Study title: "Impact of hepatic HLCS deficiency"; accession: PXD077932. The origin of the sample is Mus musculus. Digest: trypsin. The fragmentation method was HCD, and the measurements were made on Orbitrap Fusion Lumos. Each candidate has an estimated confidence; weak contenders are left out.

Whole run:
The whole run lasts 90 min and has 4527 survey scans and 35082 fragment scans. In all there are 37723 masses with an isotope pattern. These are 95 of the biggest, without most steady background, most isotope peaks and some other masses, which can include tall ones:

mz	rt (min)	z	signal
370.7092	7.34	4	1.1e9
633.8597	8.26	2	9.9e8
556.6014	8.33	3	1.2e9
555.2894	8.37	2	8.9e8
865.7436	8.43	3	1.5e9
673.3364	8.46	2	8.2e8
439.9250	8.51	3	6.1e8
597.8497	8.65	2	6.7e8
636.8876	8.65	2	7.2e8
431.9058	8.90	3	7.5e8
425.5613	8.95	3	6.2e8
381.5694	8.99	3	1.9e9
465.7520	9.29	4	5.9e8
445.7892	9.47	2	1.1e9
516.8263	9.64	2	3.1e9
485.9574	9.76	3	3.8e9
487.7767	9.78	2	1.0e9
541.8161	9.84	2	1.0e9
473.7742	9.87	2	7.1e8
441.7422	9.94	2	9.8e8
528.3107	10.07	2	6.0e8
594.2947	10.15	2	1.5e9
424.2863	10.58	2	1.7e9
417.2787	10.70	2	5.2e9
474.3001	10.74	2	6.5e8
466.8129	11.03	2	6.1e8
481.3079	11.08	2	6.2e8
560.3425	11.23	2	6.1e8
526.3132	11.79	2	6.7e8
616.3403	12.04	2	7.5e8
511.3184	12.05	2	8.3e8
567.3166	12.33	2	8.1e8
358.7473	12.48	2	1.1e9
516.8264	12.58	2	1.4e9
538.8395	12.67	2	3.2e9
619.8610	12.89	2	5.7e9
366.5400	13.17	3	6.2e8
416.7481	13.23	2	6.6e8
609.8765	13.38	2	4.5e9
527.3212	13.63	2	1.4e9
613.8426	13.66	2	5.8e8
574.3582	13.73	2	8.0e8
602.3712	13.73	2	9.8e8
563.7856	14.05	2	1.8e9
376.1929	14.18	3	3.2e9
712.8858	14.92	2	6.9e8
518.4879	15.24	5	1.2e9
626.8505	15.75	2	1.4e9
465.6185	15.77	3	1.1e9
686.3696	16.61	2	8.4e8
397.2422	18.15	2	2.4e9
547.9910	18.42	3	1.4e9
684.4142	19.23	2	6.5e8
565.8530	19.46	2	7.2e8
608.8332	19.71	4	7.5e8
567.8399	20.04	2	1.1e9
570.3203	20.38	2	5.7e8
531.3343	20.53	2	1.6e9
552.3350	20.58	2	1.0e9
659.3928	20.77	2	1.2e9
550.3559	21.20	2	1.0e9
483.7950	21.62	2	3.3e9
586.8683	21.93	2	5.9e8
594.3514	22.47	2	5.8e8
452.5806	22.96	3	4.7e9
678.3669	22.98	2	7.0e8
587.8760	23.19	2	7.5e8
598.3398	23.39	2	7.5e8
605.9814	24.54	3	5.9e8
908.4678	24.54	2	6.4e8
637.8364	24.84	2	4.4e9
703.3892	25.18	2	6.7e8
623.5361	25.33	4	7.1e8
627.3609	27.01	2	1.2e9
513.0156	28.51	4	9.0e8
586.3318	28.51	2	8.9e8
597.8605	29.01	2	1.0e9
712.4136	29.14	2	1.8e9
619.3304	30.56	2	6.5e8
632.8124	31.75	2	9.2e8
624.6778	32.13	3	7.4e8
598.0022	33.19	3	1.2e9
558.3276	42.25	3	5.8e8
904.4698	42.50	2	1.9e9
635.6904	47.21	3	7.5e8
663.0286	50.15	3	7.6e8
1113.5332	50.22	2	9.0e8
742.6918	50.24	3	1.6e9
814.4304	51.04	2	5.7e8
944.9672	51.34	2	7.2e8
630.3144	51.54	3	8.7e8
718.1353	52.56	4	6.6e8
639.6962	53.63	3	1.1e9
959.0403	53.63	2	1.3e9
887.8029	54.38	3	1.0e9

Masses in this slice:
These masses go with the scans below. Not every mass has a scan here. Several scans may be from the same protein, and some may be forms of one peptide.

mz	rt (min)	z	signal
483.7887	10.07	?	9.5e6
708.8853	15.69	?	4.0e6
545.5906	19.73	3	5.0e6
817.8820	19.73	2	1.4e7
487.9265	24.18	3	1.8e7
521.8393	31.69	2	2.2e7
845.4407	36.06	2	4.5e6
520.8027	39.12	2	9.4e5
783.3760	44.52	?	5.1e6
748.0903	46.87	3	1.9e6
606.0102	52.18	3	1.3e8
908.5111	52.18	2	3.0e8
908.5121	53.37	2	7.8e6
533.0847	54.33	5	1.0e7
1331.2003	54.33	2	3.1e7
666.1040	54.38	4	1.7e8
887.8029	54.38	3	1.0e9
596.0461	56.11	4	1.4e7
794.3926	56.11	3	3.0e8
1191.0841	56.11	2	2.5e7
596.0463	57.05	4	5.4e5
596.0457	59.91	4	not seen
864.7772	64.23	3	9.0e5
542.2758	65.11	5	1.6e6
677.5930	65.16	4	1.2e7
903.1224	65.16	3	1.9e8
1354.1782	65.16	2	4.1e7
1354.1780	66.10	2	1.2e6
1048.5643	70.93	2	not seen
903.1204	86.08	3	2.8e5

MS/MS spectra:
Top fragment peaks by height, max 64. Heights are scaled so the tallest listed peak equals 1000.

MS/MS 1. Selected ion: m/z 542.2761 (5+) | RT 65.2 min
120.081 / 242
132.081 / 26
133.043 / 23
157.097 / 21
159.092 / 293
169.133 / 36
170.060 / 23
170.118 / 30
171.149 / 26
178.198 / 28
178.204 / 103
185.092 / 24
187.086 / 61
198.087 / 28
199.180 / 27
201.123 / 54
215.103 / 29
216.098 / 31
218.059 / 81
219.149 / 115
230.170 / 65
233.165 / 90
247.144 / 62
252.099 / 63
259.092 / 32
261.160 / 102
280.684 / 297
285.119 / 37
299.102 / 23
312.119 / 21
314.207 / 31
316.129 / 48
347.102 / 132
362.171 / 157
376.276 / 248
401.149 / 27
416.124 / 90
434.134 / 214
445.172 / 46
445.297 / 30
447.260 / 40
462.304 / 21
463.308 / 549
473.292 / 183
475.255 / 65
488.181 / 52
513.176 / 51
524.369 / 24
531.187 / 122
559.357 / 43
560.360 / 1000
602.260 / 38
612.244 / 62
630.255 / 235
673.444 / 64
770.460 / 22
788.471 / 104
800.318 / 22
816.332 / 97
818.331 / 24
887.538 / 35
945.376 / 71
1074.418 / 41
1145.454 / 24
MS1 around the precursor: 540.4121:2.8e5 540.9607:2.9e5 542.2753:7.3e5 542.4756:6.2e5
Putative peptide: C(+57.02)GESPVWEEASQSLLFVDIPSK(+229.16)
ID confidence: almost certain, 99%
Close rivals: none close
Source protein: Regucalcin (Rgn, Q64374)
Peak labels: 120.081: imm. F | 133.043: a1 | 157.097: SP-CO internal | 159.092: imm. W | 185.092: SP internal | 198.087: SQ-H2O internal | 201.123: SL internal | 215.103: VD internal | 216.098: SQ internal | 218.059: b2 | 219.149: FV-CO internal | 230.170: tag ion | 233.165: LF-CO internal | 247.144: FV internal | 259.092: EE internal | 261.160: LF internal | 280.684: y3++ | 314.207: SLL internal | 316.129: WE internal | 347.102: b3 | 362.171: FVD internal | 376.276: y1 | 416.124: b4-H2O | 434.134: b4 | 445.172: WEE internal | 445.297: y2-H2O | 463.308: y2 | 475.255: LFVD internal | 513.176: b5-H2O | 531.187: b5 | 560.360: y3 | 602.260: a6 | 612.244: b6-H2O | 630.255: b6 | 673.444: y4 | 770.460: y5-H2O | 788.471: y5 | 816.332: b7 | 887.538: y6 | 945.376: b8 | 1074.418: b9 | 1145.454: b10

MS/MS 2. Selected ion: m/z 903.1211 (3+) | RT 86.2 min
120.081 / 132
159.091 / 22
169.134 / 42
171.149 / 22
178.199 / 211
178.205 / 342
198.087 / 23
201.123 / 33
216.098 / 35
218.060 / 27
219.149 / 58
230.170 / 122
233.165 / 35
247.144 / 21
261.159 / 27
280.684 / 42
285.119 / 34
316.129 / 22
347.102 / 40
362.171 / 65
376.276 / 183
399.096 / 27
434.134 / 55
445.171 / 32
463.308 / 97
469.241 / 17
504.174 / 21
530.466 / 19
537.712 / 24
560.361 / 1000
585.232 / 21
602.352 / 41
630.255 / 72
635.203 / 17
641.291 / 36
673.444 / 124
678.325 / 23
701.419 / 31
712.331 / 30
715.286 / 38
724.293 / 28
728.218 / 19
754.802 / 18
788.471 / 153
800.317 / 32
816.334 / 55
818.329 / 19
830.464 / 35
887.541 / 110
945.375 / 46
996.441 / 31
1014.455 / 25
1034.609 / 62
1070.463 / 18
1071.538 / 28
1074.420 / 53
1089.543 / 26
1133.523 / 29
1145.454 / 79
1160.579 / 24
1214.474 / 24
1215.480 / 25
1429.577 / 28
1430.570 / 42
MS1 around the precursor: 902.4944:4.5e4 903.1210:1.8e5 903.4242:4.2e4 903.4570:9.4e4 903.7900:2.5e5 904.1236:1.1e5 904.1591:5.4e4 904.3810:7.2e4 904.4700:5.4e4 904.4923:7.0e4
Same neutral mass as scan 1, at another charge, but 21 min later. Recurring here: that scan's b10, y1, y2, y3, y3++, y4, y5 and y6.
Putative peptide: C(+57.02)GESPVWEEASQSLLFVDIPSK(+229.16)
ID confidence: almost certain, 99%
Close rivals: none close
Source protein: Regucalcin (Rgn, Q64374)
Peak labels: 120.081: imm. F | 159.091: imm. W | 198.087: SQ-H2O internal | 201.123: SL internal | 216.098: SQ internal | 218.060: b2 | 219.149: FV-CO internal | 230.170: tag ion | 233.165: LF-CO internal | 247.144: FV internal | 261.159: LF internal | 280.684: y3++ | 316.129: WE internal | 347.102: b3 | 362.171: FVD internal | 376.276: y1 | 434.134: b4 | 445.171: WEE internal | 463.308: y2 | 560.361: y3 | 630.255: b6 | 641.291: PVWEE internal | 673.444: y4 | 712.331: PVWEEA internal | 788.471: y5 | 816.334: b7 | 887.541: y6 | 945.375: b8 | 1034.609: y7 | 1074.420: b9 | 1145.454: b10 | 1214.474: b11-H2O | 1215.480: b11-H2O isotope | 1429.577: b13-H2O | 1430.570: b13-H2O isotope

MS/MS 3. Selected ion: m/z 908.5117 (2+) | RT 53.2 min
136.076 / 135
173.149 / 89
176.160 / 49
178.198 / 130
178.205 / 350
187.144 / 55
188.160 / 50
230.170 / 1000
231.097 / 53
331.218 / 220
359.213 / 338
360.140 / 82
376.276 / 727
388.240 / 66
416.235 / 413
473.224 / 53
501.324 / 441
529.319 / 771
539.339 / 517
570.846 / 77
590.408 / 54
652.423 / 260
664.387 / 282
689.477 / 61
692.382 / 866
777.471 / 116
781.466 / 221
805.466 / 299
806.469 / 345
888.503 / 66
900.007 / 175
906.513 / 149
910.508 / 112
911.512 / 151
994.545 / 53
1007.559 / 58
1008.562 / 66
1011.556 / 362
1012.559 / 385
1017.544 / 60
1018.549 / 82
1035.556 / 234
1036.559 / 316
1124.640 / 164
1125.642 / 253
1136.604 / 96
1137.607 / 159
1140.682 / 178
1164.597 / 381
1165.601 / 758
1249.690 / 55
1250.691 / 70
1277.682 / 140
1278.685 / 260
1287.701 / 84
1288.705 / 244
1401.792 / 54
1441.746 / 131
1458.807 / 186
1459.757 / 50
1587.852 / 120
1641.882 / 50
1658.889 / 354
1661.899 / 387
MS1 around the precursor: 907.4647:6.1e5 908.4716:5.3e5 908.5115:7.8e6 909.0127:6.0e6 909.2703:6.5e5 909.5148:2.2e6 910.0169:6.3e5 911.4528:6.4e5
Putative peptide: (+229.16)-EGLYITEEIYK(+229.16)
ID confidence: almost certain, 99%
Close rivals: none close
Source protein: Arginase-1 (Arg1, Q61176)
Peak labels: 136.076: imm. Y | 230.170: tag ion | 231.097: TE internal | 331.218: a1 | 359.213: b1 | 360.140: TEE internal | 376.276: y1 | 388.240: a2 | 416.235: b2 | 473.224: ITEE internal | 501.324: a3 | 529.319: b3 | 539.339: y2 | 652.423: y3 | 664.387: a4 | 692.382: b4 | 777.471: a5 | 781.466: y4 | 805.466: b5 | 888.503: b6-H2O | 906.513: b6 | 910.508: y5 | 1007.559: a7 | 1008.562: a7 isotope | 1011.556: y6 | 1012.559: y6 isotope | 1017.544: b7-H2O | 1035.556: b7 | 1124.640: y7 | 1136.604: a8 | 1164.597: b8 | 1249.690: a9 | 1250.691: a9 isotope | 1277.682: b9 | 1287.701: y8

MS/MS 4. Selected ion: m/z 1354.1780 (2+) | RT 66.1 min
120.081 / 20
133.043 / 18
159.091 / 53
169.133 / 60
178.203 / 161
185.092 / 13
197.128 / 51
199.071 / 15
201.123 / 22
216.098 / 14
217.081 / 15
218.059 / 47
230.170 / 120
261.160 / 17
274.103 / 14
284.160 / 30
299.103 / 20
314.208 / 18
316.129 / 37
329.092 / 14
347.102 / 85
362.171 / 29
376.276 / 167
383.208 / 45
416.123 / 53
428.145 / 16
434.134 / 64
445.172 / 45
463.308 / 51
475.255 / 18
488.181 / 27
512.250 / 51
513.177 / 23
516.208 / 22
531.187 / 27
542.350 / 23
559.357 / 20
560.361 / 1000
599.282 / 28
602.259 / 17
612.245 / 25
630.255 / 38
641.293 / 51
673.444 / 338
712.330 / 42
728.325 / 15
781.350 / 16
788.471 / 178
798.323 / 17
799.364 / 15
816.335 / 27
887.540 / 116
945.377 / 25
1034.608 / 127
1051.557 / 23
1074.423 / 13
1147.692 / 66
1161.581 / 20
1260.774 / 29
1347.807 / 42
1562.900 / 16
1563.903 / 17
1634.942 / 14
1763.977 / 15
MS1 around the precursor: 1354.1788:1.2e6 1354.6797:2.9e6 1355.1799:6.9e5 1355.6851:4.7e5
The same neutral mass as scan 2, in a different charge state, but 20 min earlier. The peaks in common include that scan's b9, y1, y2, y3, y4, y5, y6 and y7.
Putative peptide: C(+57.02)GESPVWEEASQSLLFVDIPSK(+229.16)
ID confidence: almost certain, 99%
Close rivals: none close
Source protein: Regucalcin (Rgn, Q64374)
Peak labels: 120.081: imm. F | 133.043: a1 | 159.091: imm. W | 169.133: PV-CO internal | 185.092: SP internal | 197.128: PV internal | 199.071: ES-H2O internal | 201.123: SL internal | 216.098: SQ internal | 217.081: ES internal | 218.059: b2 | 230.170: tag ion | 261.160: LF internal | 274.103: GES internal | 284.160: SPV internal | 314.208: SLL internal | 316.129: WE internal | 329.092: b3-H2O | 347.102: b3 | 362.171: FVD internal | 376.276: y1 | 383.208: PVW internal | 416.123: b4-H2O | 434.134: b4 | 445.172: WEE internal | 463.308: y2 | 475.255: LFVD internal | 512.250: PVWE internal | 513.177: b5-H2O | 516.208: WEEA internal | 531.187: b5 | 542.350: y3-H2O | 560.361: y3 | 602.259: a6 | 612.245: b6-H2O | 630.255: b6 | 641.293: PVWEE internal | 673.444: y4 | 712.330: PVWEEA internal | 788.471: y5 | 798.323: b7-H2O | 816.335: b7 | 887.540: y6 | 945.377: b8 | 1034.608: y7 | 1074.423: b9 | 1147.692: y8 | 1260.774: y9 | 1347.807: y10 | 1562.900: y12 | 1563.903: y12 isotope

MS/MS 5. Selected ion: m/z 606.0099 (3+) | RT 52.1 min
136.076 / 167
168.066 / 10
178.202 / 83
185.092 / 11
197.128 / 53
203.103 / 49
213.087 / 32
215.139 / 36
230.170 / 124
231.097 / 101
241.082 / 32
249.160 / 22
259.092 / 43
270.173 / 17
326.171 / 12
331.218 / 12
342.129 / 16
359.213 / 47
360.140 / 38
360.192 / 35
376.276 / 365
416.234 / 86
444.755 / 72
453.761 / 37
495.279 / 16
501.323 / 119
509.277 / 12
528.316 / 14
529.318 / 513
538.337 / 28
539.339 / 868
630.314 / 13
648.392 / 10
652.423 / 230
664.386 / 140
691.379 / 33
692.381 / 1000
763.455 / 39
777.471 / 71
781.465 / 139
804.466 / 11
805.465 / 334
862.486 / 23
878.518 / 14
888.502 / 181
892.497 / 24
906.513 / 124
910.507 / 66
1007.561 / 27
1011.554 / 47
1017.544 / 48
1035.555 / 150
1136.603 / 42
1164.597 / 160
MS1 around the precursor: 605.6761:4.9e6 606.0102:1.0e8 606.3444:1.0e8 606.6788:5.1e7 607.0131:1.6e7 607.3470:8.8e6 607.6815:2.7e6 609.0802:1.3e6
The same neutral mass as scan 3, at another charge. Recurring here: scan 3's b7, b8, y1, y2, y3, y4, y5 and y6.
Putative peptide: (+229.16)-EGLYITEEIYK(+229.16)
ID confidence: almost certain, 99%
Close rivals: none close
Source protein: Arginase-1 (Arg1, Q61176)
Peak labels: 136.076: imm. Y | 197.128: IT-H2O internal | 203.103: TE-CO internal | 213.087: TE-H2O internal | 215.139: IT internal | 230.170: tag ion | 231.097: TE internal | 241.082: EE-H2O internal | 259.092: EE internal | 270.173: y2++ | 331.218: a1 | 342.129: TEE-H2O internal | 359.213: b1 | 360.140: TEE internal | 376.276: y1 | 416.234: b2 | 501.323: a3 | 529.318: b3 | 539.339: y2 | 652.423: y3 | 664.386: a4 | 692.381: b4 | 763.455: y4-H2O | 777.471: a5 | 781.465: y4 | 805.465: b5 | 878.518: a6 | 888.502: b6-H2O | 892.497: y5-H2O | 906.513: b6 | 910.507: y5 | 1007.561: a7 | 1011.554: y6 | 1017.544: b7-H2O | 1035.555: b7 | 1136.603: a8 | 1164.597: b8

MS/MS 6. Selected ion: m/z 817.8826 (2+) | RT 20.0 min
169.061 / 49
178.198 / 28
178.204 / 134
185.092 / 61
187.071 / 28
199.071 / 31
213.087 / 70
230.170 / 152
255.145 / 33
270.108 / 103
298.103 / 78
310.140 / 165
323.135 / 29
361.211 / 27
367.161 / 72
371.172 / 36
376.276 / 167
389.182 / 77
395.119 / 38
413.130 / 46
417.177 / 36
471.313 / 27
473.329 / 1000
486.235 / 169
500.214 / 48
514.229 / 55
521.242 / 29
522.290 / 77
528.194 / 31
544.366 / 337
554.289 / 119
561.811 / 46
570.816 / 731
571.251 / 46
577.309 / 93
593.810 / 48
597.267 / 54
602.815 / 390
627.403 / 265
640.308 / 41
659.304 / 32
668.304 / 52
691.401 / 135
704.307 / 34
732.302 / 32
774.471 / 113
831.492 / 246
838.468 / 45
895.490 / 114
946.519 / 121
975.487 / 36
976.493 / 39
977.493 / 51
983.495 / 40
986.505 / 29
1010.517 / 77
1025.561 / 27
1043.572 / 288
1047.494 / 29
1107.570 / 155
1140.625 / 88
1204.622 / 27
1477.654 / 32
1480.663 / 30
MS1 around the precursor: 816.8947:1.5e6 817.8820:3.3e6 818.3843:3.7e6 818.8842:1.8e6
Putative peptide: EGEDPPDGFM(+15.99)APK(+229.16)
ID confidence: almost certain, 99%
Close rivals: none close
Source protein: Bifunctional 3'-phosphoadenosine 5'-phosphosulfate synthase 2 (Papss2, O88428)
Peak labels: 169.061: b2-H2O | 185.092: DP-CO internal | 187.071: b2 | 213.087: DP internal | 230.170: tag ion | 270.108: PDG internal | 298.103: b3-H2O | 310.140: DPP internal | 367.161: PPDG internal | 376.276: y1 | 413.130: b4-H2O | 417.177: PDGF internal | 473.329: y2 | 514.229: PPDGF internal | 522.290: y8-CH4SO++ | 528.194: b5 | 544.366: y3 | 554.289: y8++ | 570.816: y9-CH4SO++ | 593.810: y9-H2O++ | 602.815: y9++ | 627.403: y4-CH4SO | 691.401: y4 | 774.471: y5-CH4SO | 831.492: y6-CH4SO | 838.468: y5 | 895.490: y6 | 946.519: y7-CH4SO | 1010.517: y7 | 1043.572: y8-CH4SO | 1107.570: y8 | 1140.625: y9-CH4SO | 1204.622: y9

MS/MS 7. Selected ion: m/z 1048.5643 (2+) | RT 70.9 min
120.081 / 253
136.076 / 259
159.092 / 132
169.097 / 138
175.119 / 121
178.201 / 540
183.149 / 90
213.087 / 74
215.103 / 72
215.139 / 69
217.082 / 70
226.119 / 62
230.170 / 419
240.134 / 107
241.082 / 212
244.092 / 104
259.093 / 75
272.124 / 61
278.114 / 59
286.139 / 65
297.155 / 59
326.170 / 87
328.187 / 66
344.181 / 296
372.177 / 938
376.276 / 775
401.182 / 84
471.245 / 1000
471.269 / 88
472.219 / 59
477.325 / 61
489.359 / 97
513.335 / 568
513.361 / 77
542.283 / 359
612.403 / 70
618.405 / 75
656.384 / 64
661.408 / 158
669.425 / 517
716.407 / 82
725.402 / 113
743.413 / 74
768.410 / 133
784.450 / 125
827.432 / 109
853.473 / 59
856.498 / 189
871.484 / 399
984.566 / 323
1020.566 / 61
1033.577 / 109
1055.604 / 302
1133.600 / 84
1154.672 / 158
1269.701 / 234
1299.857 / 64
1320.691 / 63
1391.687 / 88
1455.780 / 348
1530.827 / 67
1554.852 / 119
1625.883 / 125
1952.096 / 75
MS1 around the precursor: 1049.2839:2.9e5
Putative peptide: (+42.01)-TDLVAVWDVALSDGVHK(+229.16)
ID confidence: almost certain, 99%
Close rivals: none close
Source protein: Fas apoptotic inhibitory molecule 1 (Faim, Q9WUD8)
Peak labels: 159.092: imm. W | 215.103: DV internal | 230.170: tag ion | 241.082: b2-H2O | 259.093: b2 | 272.124: DGV internal | 286.139: DVA internal | 328.187: DLV internal | 344.181: a3 | 372.177: b3 | 376.276: y1 | 401.182: VWD internal | 471.245: b4 | 472.219: AVWD internal | 513.335: y2 | 542.283: b5 | 612.403: y3 | 669.425: y4 | 784.450: y5 | 827.432: b7 | 853.473: y6-H2O | 871.484: y6 | 984.566: y7 | 1055.604: y8 | 1154.672: y9 | 1269.701: y10 | 1455.780: y11 | 1554.852: y12 | 1625.883: y13

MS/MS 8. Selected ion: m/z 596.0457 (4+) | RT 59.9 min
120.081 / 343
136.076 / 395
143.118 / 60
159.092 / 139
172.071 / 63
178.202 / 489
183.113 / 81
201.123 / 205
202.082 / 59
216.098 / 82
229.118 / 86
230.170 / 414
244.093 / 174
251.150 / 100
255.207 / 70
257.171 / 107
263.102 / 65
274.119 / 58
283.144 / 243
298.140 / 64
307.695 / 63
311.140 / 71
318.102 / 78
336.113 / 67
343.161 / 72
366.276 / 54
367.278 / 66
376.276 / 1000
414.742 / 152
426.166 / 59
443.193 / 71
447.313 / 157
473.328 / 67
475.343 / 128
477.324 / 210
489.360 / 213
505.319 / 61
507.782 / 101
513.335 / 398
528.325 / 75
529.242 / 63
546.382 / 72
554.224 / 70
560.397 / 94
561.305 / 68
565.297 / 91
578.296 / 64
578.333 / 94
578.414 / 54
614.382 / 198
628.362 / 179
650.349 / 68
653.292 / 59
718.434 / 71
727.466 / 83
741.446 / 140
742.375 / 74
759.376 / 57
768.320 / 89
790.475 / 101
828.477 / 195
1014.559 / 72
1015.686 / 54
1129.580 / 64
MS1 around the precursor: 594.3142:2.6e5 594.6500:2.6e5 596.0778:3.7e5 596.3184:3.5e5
Putative peptide: YFDQVDISNGLDWSLDHK(+229.16)
ID confidence: almost certain, 99%
Close rivals: none close
Source protein: Regucalcin (Rgn, Q64374)
Peak labels: 120.081: imm. F | 136.076: imm. Y | 159.092: imm. W | 172.071: NG internal | 183.113: IS-H2O internal | 201.123: IS internal | 202.082: SN internal | 216.098: DQ-CO internal | 229.118: DI internal | 230.170: tag ion | 244.093: DQ internal | 257.171: y2++ | 263.102: FD internal | 274.119: WS internal | 283.144: a2 | 311.140: b2 | 343.161: DQV internal | 376.276: y1 | 414.742: y5++ | 426.166: b3 | 507.782: y6++ | 513.335: y2 | 554.224: b4 | 565.297: y7++ | 628.362: y3 | 650.349: y9++ | 653.292: b5 | 741.446: y4 | 742.375: y11-NH3++ | 768.320: b6 | 828.477: y5 | 1014.559: y6 | 1129.580: y7

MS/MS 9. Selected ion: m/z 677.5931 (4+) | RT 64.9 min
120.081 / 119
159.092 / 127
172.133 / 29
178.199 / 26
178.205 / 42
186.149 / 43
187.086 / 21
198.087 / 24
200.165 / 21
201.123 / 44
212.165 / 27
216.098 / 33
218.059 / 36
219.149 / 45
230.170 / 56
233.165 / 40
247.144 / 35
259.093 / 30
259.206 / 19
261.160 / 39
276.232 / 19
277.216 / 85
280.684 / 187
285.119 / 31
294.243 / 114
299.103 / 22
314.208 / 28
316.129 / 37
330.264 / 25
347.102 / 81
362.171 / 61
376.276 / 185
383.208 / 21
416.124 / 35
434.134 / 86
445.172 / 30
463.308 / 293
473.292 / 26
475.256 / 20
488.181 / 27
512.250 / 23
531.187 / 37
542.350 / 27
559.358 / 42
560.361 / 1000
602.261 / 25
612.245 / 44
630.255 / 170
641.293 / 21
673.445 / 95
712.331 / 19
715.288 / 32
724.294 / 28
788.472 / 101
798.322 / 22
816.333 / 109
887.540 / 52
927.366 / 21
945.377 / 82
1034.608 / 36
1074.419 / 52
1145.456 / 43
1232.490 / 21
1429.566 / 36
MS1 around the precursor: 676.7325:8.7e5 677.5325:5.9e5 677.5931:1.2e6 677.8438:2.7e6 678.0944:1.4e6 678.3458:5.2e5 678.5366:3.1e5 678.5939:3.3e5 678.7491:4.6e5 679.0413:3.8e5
The same neutral mass as scan 1, in a different charge state and at about the same time. The peaks in common include that scan's b10, y1, y2, y3, y3++, y4, y5 and y6.
Putative peptide: C(+57.02)GESPVWEEASQSLLFVDIPSK(+229.16)
ID confidence: almost certain, 99%
Close rivals: none close
Source protein: Regucalcin (Rgn, Q64374)
Peak labels: 120.081: imm. F | 159.092: imm. W | 198.087: SQ-H2O internal | 201.123: SL internal | 216.098: SQ internal | 218.059: b2 | 219.149: FV-CO internal | 230.170: tag ion | 233.165: LF-CO internal | 247.144: FV internal | 259.093: EE internal | 261.160: LF internal | 280.684: y3++ | 314.208: SLL internal | 316.129: WE internal | 347.102: b3 | 362.171: FVD internal | 376.276: y1 | 383.208: PVW internal | 416.124: b4-H2O | 434.134: b4 | 445.172: WEE internal | 463.308: y2 | 475.256: LFVD internal | 512.250: PVWE internal | 531.187: b5 | 542.350: y3-H2O | 560.361: y3 | 602.261: a6 | 612.245: b6-H2O | 630.255: b6 | 641.293: PVWEE internal | 673.445: y4 | 712.331: PVWEEA internal | 788.472: y5 | 798.322: b7-H2O | 816.333: b7 | 887.540: y6 | 927.366: b8-H2O | 945.377: b8 | 1034.608: y7 | 1074.419: b9 | 1145.456: b10 | 1232.490: b11 | 1429.566: b13-H2O

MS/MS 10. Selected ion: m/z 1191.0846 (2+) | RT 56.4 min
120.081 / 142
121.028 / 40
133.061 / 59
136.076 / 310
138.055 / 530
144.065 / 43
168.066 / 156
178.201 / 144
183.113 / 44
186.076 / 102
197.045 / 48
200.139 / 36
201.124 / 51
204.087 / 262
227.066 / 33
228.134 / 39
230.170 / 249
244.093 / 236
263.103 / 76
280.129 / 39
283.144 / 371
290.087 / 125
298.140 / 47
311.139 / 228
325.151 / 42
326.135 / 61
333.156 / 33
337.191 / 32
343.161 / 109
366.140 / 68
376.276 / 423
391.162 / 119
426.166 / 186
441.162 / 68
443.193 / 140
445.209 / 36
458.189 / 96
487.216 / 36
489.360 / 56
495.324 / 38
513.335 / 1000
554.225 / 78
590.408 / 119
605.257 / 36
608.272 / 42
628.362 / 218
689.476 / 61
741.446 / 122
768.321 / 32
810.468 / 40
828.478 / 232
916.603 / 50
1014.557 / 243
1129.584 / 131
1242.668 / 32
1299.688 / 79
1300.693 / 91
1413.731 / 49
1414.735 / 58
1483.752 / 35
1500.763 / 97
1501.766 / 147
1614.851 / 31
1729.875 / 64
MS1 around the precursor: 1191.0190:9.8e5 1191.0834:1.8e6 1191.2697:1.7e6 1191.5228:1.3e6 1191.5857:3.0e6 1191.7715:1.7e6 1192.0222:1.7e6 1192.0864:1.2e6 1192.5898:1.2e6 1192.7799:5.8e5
Same neutral mass as scan 8, at another charge, but 4 min earlier. Shared peaks include that scan's b6, y1, y2, y3, y4, y5, y6 and y7.
Putative peptide: YFDQVDISNGLDWSLDHK(+229.16)
ID confidence: almost certain, 99%
Close rivals: none close
Source protein: Regucalcin (Rgn, Q64374)
Peak labels: 120.081: imm. F | 136.076: imm. Y | 183.113: IS-H2O internal | 200.139: QV-CO internal | 201.124: IS internal | 228.134: QV internal | 230.170: tag ion | 244.093: DQ internal | 263.103: FD internal | 283.144: a2 | 311.139: b2 | 343.161: DQV internal | 376.276: y1 | 391.162: FDQ internal | 426.166: b3 | 458.189: DQVD internal | 495.324: y2-H2O | 513.335: y2 | 554.225: b4 | 628.362: y3 | 741.446: y4 | 768.321: b6 | 810.468: y5-H2O | 828.478: y5 | 1014.557: y6 | 1129.584: y7 | 1242.668: y8 | 1299.688: y9 | 1300.693: y9 isotope | 1413.731: y10 | 1414.735: y10 isotope | 1500.763: y11 | 1501.766: y11 isotope

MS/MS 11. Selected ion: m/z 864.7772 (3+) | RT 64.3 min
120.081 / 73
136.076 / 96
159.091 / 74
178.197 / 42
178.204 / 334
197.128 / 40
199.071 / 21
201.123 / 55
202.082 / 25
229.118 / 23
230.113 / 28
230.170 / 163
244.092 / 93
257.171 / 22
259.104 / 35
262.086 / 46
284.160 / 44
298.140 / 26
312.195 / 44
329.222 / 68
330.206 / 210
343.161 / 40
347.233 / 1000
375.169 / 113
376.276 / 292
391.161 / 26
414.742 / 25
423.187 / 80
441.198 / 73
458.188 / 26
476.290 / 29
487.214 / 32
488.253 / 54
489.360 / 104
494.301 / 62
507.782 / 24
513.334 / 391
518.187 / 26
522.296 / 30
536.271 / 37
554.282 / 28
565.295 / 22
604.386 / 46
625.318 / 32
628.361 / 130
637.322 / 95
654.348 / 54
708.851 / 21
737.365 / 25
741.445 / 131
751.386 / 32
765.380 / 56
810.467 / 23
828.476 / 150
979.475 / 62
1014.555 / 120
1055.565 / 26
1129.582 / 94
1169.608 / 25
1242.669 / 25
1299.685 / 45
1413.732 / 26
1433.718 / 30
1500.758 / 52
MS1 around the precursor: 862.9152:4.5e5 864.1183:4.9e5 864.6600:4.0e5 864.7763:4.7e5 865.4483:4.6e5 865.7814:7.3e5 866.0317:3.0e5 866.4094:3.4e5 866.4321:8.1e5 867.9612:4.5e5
Against scan 10, this peptide measures about 211.16 Da heavier. The peaks in common include scan 10's y4, y5, y6, y7, y8, y9, y10 and y11. Shifted by that mass: scan 10's b3 to 637.322, b4 to 765.380, b6 to 979.475.
Putative peptide: (+229.16)-YFD(-18.01)QVDISNGLDWSLDHK(+229.16)
ID confidence: more likely than not, 70%
Close rivals: none of these - less likely, 30%
Source protein: Regucalcin (Rgn, Q64374), if the peptide is right
Peak labels: 120.081: imm. F | 136.076: imm. Y | 159.091: imm. W | 230.170: tag ion | 257.171: y2++ | 259.104: SNG internal | 343.161: QVD internal | 376.276: y1 | 414.742: y5++ | 507.782: y6++ | 513.334: y2 | 522.296: b2-H2O | 565.295: y7++ | 628.361: y3 | 637.322: b3 | 741.445: y4 | 765.380: b4 | 810.467: y5-H2O | 828.476: y5 | 979.475: b6 | 1014.555: y6 | 1129.582: y7 | 1242.669: y8 | 1299.685: y9 | 1413.732: y10 | 1500.758: y11

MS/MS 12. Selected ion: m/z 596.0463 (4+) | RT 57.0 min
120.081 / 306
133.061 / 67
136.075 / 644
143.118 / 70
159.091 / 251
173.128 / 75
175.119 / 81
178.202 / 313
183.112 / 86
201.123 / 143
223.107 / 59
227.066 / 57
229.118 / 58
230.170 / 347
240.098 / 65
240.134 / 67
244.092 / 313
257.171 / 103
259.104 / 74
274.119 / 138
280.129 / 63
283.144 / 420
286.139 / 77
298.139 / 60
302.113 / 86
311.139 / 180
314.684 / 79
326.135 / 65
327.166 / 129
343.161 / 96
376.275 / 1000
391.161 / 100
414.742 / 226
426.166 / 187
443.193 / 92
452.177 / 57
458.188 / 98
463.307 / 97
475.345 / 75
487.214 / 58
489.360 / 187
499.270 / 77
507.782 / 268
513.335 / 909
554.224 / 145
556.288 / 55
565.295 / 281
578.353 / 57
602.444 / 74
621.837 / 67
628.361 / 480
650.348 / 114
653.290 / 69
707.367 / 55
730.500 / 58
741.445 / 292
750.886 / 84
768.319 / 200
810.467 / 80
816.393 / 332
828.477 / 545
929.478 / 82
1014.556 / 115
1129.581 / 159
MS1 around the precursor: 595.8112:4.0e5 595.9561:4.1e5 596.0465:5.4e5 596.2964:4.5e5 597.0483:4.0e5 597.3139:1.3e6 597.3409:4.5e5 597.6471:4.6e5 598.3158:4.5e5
The same neutral mass as scan 10, in a different charge state. Shared peaks include that scan's b6, y1, y2, y3, y4, y5, y6 and y7.
Putative peptide: YFDQVDISNGLDWSLDHK(+229.16)
ID confidence: almost certain, 99%
Close rivals: none close
Source protein: Regucalcin (Rgn, Q64374)
Peak labels: 120.081: imm. F | 136.075: imm. Y | 159.091: imm. W | 173.128: IS-CO internal | 183.112: IS-H2O internal | 201.123: IS internal | 229.118: DI internal | 230.170: tag ion | 244.092: DQ internal | 257.171: y2++ | 259.104: SNG internal | 274.119: WS internal | 283.144: a2 | 286.139: GLD internal | 302.113: DW internal | 311.139: b2 | 314.684: y3++ | 343.161: DQV internal | 376.275: y1 | 391.161: FDQ internal | 414.742: y5++ | 426.166: b3 | 458.188: DQVD internal | 499.270: y6-NH3++ | 507.782: y6++ | 513.335: y2 | 554.224: b4 | 556.288: y7-H2O++ | 565.295: y7++ | 621.837: y8++ | 628.361: y3 | 650.348: y9++ | 653.290: b5 | 707.367: y10++ | 741.445: y4 | 750.886: y11++ | 768.319: b6 | 810.467: y5-H2O | 828.477: y5 | 1014.556: y6 | 1129.581: y7

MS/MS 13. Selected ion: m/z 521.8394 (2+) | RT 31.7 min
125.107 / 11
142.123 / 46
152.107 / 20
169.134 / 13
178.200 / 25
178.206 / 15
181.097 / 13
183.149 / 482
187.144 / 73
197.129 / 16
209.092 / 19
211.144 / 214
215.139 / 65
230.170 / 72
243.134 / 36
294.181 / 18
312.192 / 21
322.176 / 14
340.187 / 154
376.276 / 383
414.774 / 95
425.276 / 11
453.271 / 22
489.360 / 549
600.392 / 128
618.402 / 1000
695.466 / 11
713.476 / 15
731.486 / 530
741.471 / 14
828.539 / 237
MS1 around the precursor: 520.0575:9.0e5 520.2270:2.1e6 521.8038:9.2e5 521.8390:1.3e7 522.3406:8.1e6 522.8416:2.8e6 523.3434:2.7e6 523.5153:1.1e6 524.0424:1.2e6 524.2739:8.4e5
Putative peptide: LTPLELK(+229.16)
ID confidence: almost certain, 99%
Close rivals: none close
Source protein: Bifunctional 3'-phosphoadenosine 5'-phosphosulfate synthase 2 (Papss2, O88428) (or a close relative)
Peak labels: 183.149: PL-CO internal | 187.144: a2 | 197.129: b2-H2O | 211.144: PL internal | 215.139: b2 | 230.170: tag ion | 243.134: LE internal | 294.181: b3-H2O | 312.192: b3 | 322.176: PLE-H2O internal | 340.187: PLE internal | 376.276: y1 | 414.774: y5++ | 425.276: b4 | 453.271: PLEL internal | 489.360: y2 | 600.392: y3-H2O | 618.402: y3 | 713.476: y4-H2O | 731.486: y4 | 828.539: y5

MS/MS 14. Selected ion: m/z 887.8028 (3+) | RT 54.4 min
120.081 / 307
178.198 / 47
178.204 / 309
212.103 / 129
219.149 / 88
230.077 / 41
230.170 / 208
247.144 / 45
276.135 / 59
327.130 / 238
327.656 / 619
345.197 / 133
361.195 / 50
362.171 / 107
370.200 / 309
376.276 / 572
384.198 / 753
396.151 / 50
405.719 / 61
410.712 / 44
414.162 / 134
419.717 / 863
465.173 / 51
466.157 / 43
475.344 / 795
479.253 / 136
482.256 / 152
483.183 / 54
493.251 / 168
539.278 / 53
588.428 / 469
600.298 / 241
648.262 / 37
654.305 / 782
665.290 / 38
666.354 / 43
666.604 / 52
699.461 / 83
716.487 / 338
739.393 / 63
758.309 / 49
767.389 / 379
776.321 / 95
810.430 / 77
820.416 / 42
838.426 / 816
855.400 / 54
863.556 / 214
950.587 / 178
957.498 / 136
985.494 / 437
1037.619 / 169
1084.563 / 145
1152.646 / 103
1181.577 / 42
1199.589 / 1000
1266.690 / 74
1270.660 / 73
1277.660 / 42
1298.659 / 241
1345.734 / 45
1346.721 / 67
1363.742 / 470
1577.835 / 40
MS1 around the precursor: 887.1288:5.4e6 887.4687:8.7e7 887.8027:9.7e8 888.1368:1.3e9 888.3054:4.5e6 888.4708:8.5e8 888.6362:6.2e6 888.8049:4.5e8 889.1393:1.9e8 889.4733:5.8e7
Putative peptide: (+229.16)-DHGDLAFVDVPNDSSFQIVK(+229.16)
ID confidence: almost certain, 99%
Close rivals: none close
Source protein: Arginase-1 (Arg1, Q61176)
Peak labels: 120.081: imm. F | 212.103: PN internal | 219.149: FV-CO internal | 230.077: ND internal | 230.170: tag ion | 247.144: FV internal | 276.135: FQ internal | 327.130: PND internal | 327.656: b4++ | 345.197: b1 | 362.171: FVD internal | 376.276: y1 | 384.198: b5++ | 410.712: b6-H2O++ | 414.162: PNDS internal | 419.717: b6++ | 475.344: y2 | 482.256: b2 | 493.251: b7++ | 539.278: b3 | 588.428: y3 | 600.298: b9++ | 648.262: PNDSSF internal | 654.305: b4 | 699.461: y4-NH3 | 716.487: y4 | 739.393: a5 | 767.389: b5 | 810.430: a6 | 820.416: b6-H2O | 838.426: b6 | 863.556: y5 | 950.587: y6 | 957.498: a7 | 985.494: b7 | 1037.619: y7 | 1084.563: b8 | 1152.646: y8 | 1181.577: b9-H2O | 1199.589: b9 | 1266.690: y9 | 1270.660: a10 | 1298.659: b10 | 1345.734: y10-H2O | 1346.721: y10-NH3 | 1363.742: y10 | 1577.835: y12

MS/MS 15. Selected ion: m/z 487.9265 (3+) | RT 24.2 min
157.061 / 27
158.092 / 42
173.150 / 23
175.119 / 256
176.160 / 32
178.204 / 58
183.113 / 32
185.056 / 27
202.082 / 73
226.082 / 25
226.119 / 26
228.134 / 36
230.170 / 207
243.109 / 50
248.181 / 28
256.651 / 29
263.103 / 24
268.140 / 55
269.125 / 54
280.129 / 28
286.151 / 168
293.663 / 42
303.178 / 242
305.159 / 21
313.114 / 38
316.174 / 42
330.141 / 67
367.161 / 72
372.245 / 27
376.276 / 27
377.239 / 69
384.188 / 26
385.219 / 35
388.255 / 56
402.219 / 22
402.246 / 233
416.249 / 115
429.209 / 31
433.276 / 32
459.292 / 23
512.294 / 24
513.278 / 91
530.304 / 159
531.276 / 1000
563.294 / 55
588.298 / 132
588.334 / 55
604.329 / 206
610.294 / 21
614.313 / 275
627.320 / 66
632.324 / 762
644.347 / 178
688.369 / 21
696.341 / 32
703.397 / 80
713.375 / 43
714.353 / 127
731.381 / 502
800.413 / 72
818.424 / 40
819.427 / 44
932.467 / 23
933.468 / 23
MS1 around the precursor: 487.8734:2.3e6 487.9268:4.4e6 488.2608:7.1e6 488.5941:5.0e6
Putative peptide: (+229.16)-WDTVSNQVQR
ID confidence: almost certain, 99%
Close rivals: none close
Source protein: Regucalcin (Rgn, Q64374)
Peak labels: 158.092: y1-NH3 | 175.119: y1 | 202.082: SN internal | 228.134: QV internal | 230.170: tag ion | 243.109: NQ internal | 286.151: y2-NH3 | 303.178: y2 | 330.141: SNQ internal | 385.219: y3-NH3 | 388.255: a1 | 402.246: y3 | 416.249: b1 | 429.209: VSNQ internal | 512.294: y4-H2O | 513.278: y4-NH3 | 530.304: y4 | 531.276: b2 | 604.329: a3 | 614.313: b3-H2O | 627.320: y5-NH3 | 632.324: b3 | 644.347: y5 | 713.375: b4-H2O | 714.353: y6-NH3 | 731.381: prec++ | 800.413: b5-H2O | 818.424: b5 | 932.467: b6 | 933.468: b6 isotope

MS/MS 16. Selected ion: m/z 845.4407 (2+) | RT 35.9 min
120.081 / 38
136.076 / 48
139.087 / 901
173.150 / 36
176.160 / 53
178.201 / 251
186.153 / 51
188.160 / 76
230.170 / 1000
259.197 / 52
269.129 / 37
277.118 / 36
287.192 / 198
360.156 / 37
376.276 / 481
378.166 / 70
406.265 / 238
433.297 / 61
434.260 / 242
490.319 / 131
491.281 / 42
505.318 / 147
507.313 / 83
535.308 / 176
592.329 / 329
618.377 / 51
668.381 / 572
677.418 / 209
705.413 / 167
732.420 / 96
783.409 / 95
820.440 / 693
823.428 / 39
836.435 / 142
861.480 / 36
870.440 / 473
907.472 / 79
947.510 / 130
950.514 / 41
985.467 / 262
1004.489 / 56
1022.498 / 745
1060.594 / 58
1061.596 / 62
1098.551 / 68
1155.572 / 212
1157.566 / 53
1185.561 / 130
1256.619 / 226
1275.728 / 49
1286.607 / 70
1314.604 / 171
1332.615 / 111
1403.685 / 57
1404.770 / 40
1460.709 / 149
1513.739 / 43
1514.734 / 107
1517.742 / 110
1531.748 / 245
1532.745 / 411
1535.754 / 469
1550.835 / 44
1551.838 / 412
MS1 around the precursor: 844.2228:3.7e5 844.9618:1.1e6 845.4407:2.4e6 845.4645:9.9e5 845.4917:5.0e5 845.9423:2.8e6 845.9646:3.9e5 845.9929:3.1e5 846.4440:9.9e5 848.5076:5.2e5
Putative peptide: (+229.16)-GFTGIDSDYEK(+229.16)
ID confidence: almost certain, 99%
Close rivals: none close
Source protein: Bifunctional 3'-phosphoadenosine 5'-phosphosulfate synthase 2 (Papss2, O88428)
Peak labels: 120.081: imm. F | 136.076: imm. Y | 230.170: tag ion | 259.197: a1 | 287.192: b1 | 376.276: y1 | 406.265: a2 | 434.260: b2 | 505.318: y2 | 507.313: a3 | 535.308: b3 | 592.329: b4 | 668.381: y3 | 677.418: a5 | 705.413: b5 | 783.409: y4 | 820.440: b6 | 836.435: prec-H2O++ | 870.440: y5 | 907.472: b7 | 985.467: y6 | 1004.489: b8-H2O | 1022.498: b8 | 1098.551: y7 | 1155.572: y8 | 1157.566: a9 | 1185.561: b9 | 1256.619: y9 | 1286.607: a10 | 1314.604: b10 | 1403.685: y10

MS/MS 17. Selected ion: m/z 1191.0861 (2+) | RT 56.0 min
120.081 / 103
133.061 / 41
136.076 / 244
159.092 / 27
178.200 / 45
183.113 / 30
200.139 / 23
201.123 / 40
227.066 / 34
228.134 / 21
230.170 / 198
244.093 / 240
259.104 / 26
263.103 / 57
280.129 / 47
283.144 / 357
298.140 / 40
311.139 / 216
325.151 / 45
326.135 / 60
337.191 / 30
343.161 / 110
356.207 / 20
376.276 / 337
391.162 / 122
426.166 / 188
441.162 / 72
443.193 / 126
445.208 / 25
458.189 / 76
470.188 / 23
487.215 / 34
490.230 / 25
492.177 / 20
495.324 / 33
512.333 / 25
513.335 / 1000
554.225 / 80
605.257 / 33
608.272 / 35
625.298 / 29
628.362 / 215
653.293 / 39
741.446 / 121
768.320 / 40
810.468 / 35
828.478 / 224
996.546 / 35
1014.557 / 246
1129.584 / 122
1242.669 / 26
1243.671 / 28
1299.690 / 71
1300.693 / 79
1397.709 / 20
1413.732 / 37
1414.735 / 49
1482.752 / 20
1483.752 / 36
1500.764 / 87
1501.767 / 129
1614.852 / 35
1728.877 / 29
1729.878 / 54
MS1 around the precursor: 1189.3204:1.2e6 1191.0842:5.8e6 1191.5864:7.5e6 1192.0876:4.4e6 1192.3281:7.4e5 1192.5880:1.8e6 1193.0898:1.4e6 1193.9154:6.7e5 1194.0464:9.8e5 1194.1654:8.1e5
The same neutral mass as scan 12, in a different charge state. Shared peaks include that scan's b6, y1, y2, y3, y4, y5, y6 and y7.
Putative peptide: YFDQVDISNGLDWSLDHK(+229.16)
ID confidence: almost certain, 99%
Close rivals: none close
Source protein: Regucalcin (Rgn, Q64374)
Peak labels: 120.081: imm. F | 136.076: imm. Y | 159.092: imm. W | 183.113: IS-H2O internal | 200.139: QV-CO internal | 201.123: IS internal | 228.134: QV internal | 230.170: tag ion | 244.093: DQ internal | 259.104: SNG internal | 263.103: FD internal | 283.144: a2 | 311.139: b2 | 343.161: DQV internal | 376.276: y1 | 391.162: FDQ internal | 426.166: b3 | 458.189: DQVD internal | 490.230: FDQV internal | 495.324: y2-H2O | 513.335: y2 | 554.225: b4 | 625.298: a5 | 628.362: y3 | 653.293: b5 | 741.446: y4 | 768.320: b6 | 810.468: y5-H2O | 828.478: y5 | 996.546: y6-H2O | 1014.557: y6 | 1129.584: y7 | 1242.669: y8 | 1243.671: y8 isotope | 1299.690: y9 | 1300.693: y9 isotope | 1413.732: y10 | 1414.735: y10 isotope | 1482.752: y11-H2O | 1483.752: y11-NH3 | 1500.764: y11 | 1501.767: y11 isotope | 1728.877: y13 | 1729.878: y13 isotope

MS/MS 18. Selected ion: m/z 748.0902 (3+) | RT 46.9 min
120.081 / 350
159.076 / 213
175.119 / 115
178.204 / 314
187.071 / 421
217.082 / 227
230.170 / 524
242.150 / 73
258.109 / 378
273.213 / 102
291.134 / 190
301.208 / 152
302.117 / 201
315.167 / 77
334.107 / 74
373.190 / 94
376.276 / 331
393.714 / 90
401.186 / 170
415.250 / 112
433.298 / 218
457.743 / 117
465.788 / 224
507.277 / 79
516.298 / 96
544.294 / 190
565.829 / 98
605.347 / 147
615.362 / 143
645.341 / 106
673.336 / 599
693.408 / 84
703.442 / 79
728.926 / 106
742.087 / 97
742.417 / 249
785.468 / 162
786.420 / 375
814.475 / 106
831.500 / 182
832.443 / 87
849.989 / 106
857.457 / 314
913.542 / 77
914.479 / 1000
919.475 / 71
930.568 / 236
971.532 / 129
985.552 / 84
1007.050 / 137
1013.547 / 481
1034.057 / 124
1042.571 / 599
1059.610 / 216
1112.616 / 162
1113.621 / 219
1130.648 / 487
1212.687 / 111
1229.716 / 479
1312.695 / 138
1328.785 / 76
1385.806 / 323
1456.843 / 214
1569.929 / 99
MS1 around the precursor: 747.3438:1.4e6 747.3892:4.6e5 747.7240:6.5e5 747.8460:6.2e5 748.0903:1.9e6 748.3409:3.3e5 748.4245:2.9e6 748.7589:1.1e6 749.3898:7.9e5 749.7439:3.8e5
Putative peptide: (+229.16)-ANEELAGVVAEVQK(+229.16)NGR
ID confidence: almost certain, 99%
Close rivals: none close
Source protein: Arginase-1 (Arg1, Q61176)
Peak labels: 175.119: y1 | 230.170: tag ion | 242.150: LAG internal | 273.213: a1 | 301.208: b1 | 415.250: b2 | 465.788: y6++ | 516.298: a3 | 544.294: b3 | 565.829: y8++ | 615.362: y9++ | 645.341: a4 | 673.336: b4 | 693.408: y11++ | 703.442: y4 | 728.926: y12++ | 742.087: prec-H2O+++ | 742.417: prec-NH3+++ | 785.468: y13++ | 786.420: b5 | 814.475: y5-NH3 | 831.500: y5 | 849.989: y14++ | 857.457: b6 | 913.542: y6-NH3 | 914.479: b7 | 930.568: y6 | 971.532: y16++ | 985.552: a8 | 1013.547: b8 | 1059.610: y7 | 1112.616: b9 | 1113.621: y8-NH3 | 1130.648: y8 | 1212.687: y9-NH3 | 1229.716: y9 | 1312.695: b11 | 1328.785: y10 | 1385.806: y11 | 1456.843: y12 | 1569.929: y13

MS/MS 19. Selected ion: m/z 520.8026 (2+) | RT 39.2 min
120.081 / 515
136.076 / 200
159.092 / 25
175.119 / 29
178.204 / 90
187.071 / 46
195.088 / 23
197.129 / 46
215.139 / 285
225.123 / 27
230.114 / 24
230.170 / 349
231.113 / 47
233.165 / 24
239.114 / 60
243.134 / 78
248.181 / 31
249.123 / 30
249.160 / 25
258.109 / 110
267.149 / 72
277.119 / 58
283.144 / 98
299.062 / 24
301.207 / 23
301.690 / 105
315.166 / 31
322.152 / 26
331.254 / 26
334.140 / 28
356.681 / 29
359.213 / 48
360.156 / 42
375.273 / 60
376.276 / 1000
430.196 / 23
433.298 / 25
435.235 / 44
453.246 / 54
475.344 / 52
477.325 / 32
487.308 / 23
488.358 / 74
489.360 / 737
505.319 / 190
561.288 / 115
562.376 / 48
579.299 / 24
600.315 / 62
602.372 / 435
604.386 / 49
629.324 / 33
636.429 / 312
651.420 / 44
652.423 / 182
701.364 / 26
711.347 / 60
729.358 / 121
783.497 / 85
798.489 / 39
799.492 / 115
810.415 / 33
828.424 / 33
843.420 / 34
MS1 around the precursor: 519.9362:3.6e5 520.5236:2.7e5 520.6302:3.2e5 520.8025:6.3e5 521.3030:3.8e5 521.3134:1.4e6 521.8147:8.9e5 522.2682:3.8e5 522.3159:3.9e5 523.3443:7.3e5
Putative peptide: AGEFFLK(+229.16)
ID confidence: highly likely, 90%
Close rivals: none close
Source protein: Lipoyl synthase, mitochondrial (Lias, Q99M04)
Peak labels: 120.081: imm. F | 187.071: GE internal | 230.114: a3 | 230.170: tag ion | 249.123: EF-CO internal | 258.109: b3 | 277.119: EF internal | 334.140: GEF internal | 376.276: y1 | 489.360: y2 | 636.429: y3 | 783.497: y4

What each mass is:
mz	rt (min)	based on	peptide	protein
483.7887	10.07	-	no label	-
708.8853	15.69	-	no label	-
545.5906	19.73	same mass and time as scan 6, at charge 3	EGEDPPDGFM(+15.99)APK(+229.16)	Papss2
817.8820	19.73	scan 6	EGEDPPDGFM(+15.99)APK(+229.16)	Papss2
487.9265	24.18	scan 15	(+229.16)-WDTVSNQVQR	Rgn
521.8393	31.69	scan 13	LTPLELK(+229.16)	Papss2 (or a close relative)
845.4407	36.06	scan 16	(+229.16)-GFTGIDSDYEK(+229.16)	Papss2
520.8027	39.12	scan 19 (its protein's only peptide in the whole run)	AGEFFLK(+229.16)	Lias (rests on one peptide)
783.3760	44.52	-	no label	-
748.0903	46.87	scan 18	(+229.16)-ANEELAGVVAEVQK(+229.16)NGR	Arg1
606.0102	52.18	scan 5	(+229.16)-EGLYITEEIYK(+229.16)	Arg1
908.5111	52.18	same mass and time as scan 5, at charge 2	(+229.16)-EGLYITEEIYK(+229.16)	Arg1
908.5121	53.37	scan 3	(+229.16)-EGLYITEEIYK(+229.16)	Arg1
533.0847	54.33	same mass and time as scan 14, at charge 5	(+229.16)-DHGDLAFVDVPNDSSFQIVK(+229.16)	Arg1
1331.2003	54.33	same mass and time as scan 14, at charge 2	(+229.16)-DHGDLAFVDVPNDSSFQIVK(+229.16)	Arg1
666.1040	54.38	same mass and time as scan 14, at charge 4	(+229.16)-DHGDLAFVDVPNDSSFQIVK(+229.16)	Arg1
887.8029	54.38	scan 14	(+229.16)-DHGDLAFVDVPNDSSFQIVK(+229.16)	Arg1
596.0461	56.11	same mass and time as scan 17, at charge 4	YFDQVDISNGLDWSLDHK(+229.16)	Rgn
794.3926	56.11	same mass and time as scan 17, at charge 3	YFDQVDISNGLDWSLDHK(+229.16)	Rgn
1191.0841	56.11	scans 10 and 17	YFDQVDISNGLDWSLDHK(+229.16)	Rgn
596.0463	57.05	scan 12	YFDQVDISNGLDWSLDHK(+229.16)	Rgn
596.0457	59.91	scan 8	YFDQVDISNGLDWSLDHK(+229.16)	Rgn
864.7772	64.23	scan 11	(+229.16)-YFD(-18.01)QVDISNGLDWSLDHK(+229.16) (uncertain)	Rgn, if the peptide is right
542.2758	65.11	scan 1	C(+57.02)GESPVWEEASQSLLFVDIPSK(+229.16)	Rgn
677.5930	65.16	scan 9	C(+57.02)GESPVWEEASQSLLFVDIPSK(+229.16)	Rgn
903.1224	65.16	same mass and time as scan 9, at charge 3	C(+57.02)GESPVWEEASQSLLFVDIPSK(+229.16)	Rgn
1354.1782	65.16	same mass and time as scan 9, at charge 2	C(+57.02)GESPVWEEASQSLLFVDIPSK(+229.16)	Rgn
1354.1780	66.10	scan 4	C(+57.02)GESPVWEEASQSLLFVDIPSK(+229.16)	Rgn
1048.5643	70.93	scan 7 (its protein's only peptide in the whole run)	(+42.01)-TDLVAVWDVALSDGVHK(+229.16)	Faim (rests on one peptide)
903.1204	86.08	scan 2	C(+57.02)GESPVWEEASQSLLFVDIPSK(+229.16)	Rgn

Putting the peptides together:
- Scans 1, 2, 4, 8, 9, 10, 12, 15 and 17: 3 peptides of Regucalcin (Rgn, Q64374). These scans cover residues 16-37, 42-51 and 146-163 of its 299 residues. Scan 11 may belong here too.
- Scans 3, 5, 14 and 18: 3 peptides of Arginase-1 (Arg1, Q61176). These scans cover residues 49-68, 76-92 and 256-266 of its 323 residues.
- Scans 6, 13 and 16: 3 peptides of Bifunctional 3'-phosphoadenosine 5'-phosphosulfate synthase 2 (Papss2, O88428). These scans cover residues 175-185, 394-400 and 593-605 of its 621 residues. 1 of the peptides could also come from a close relative.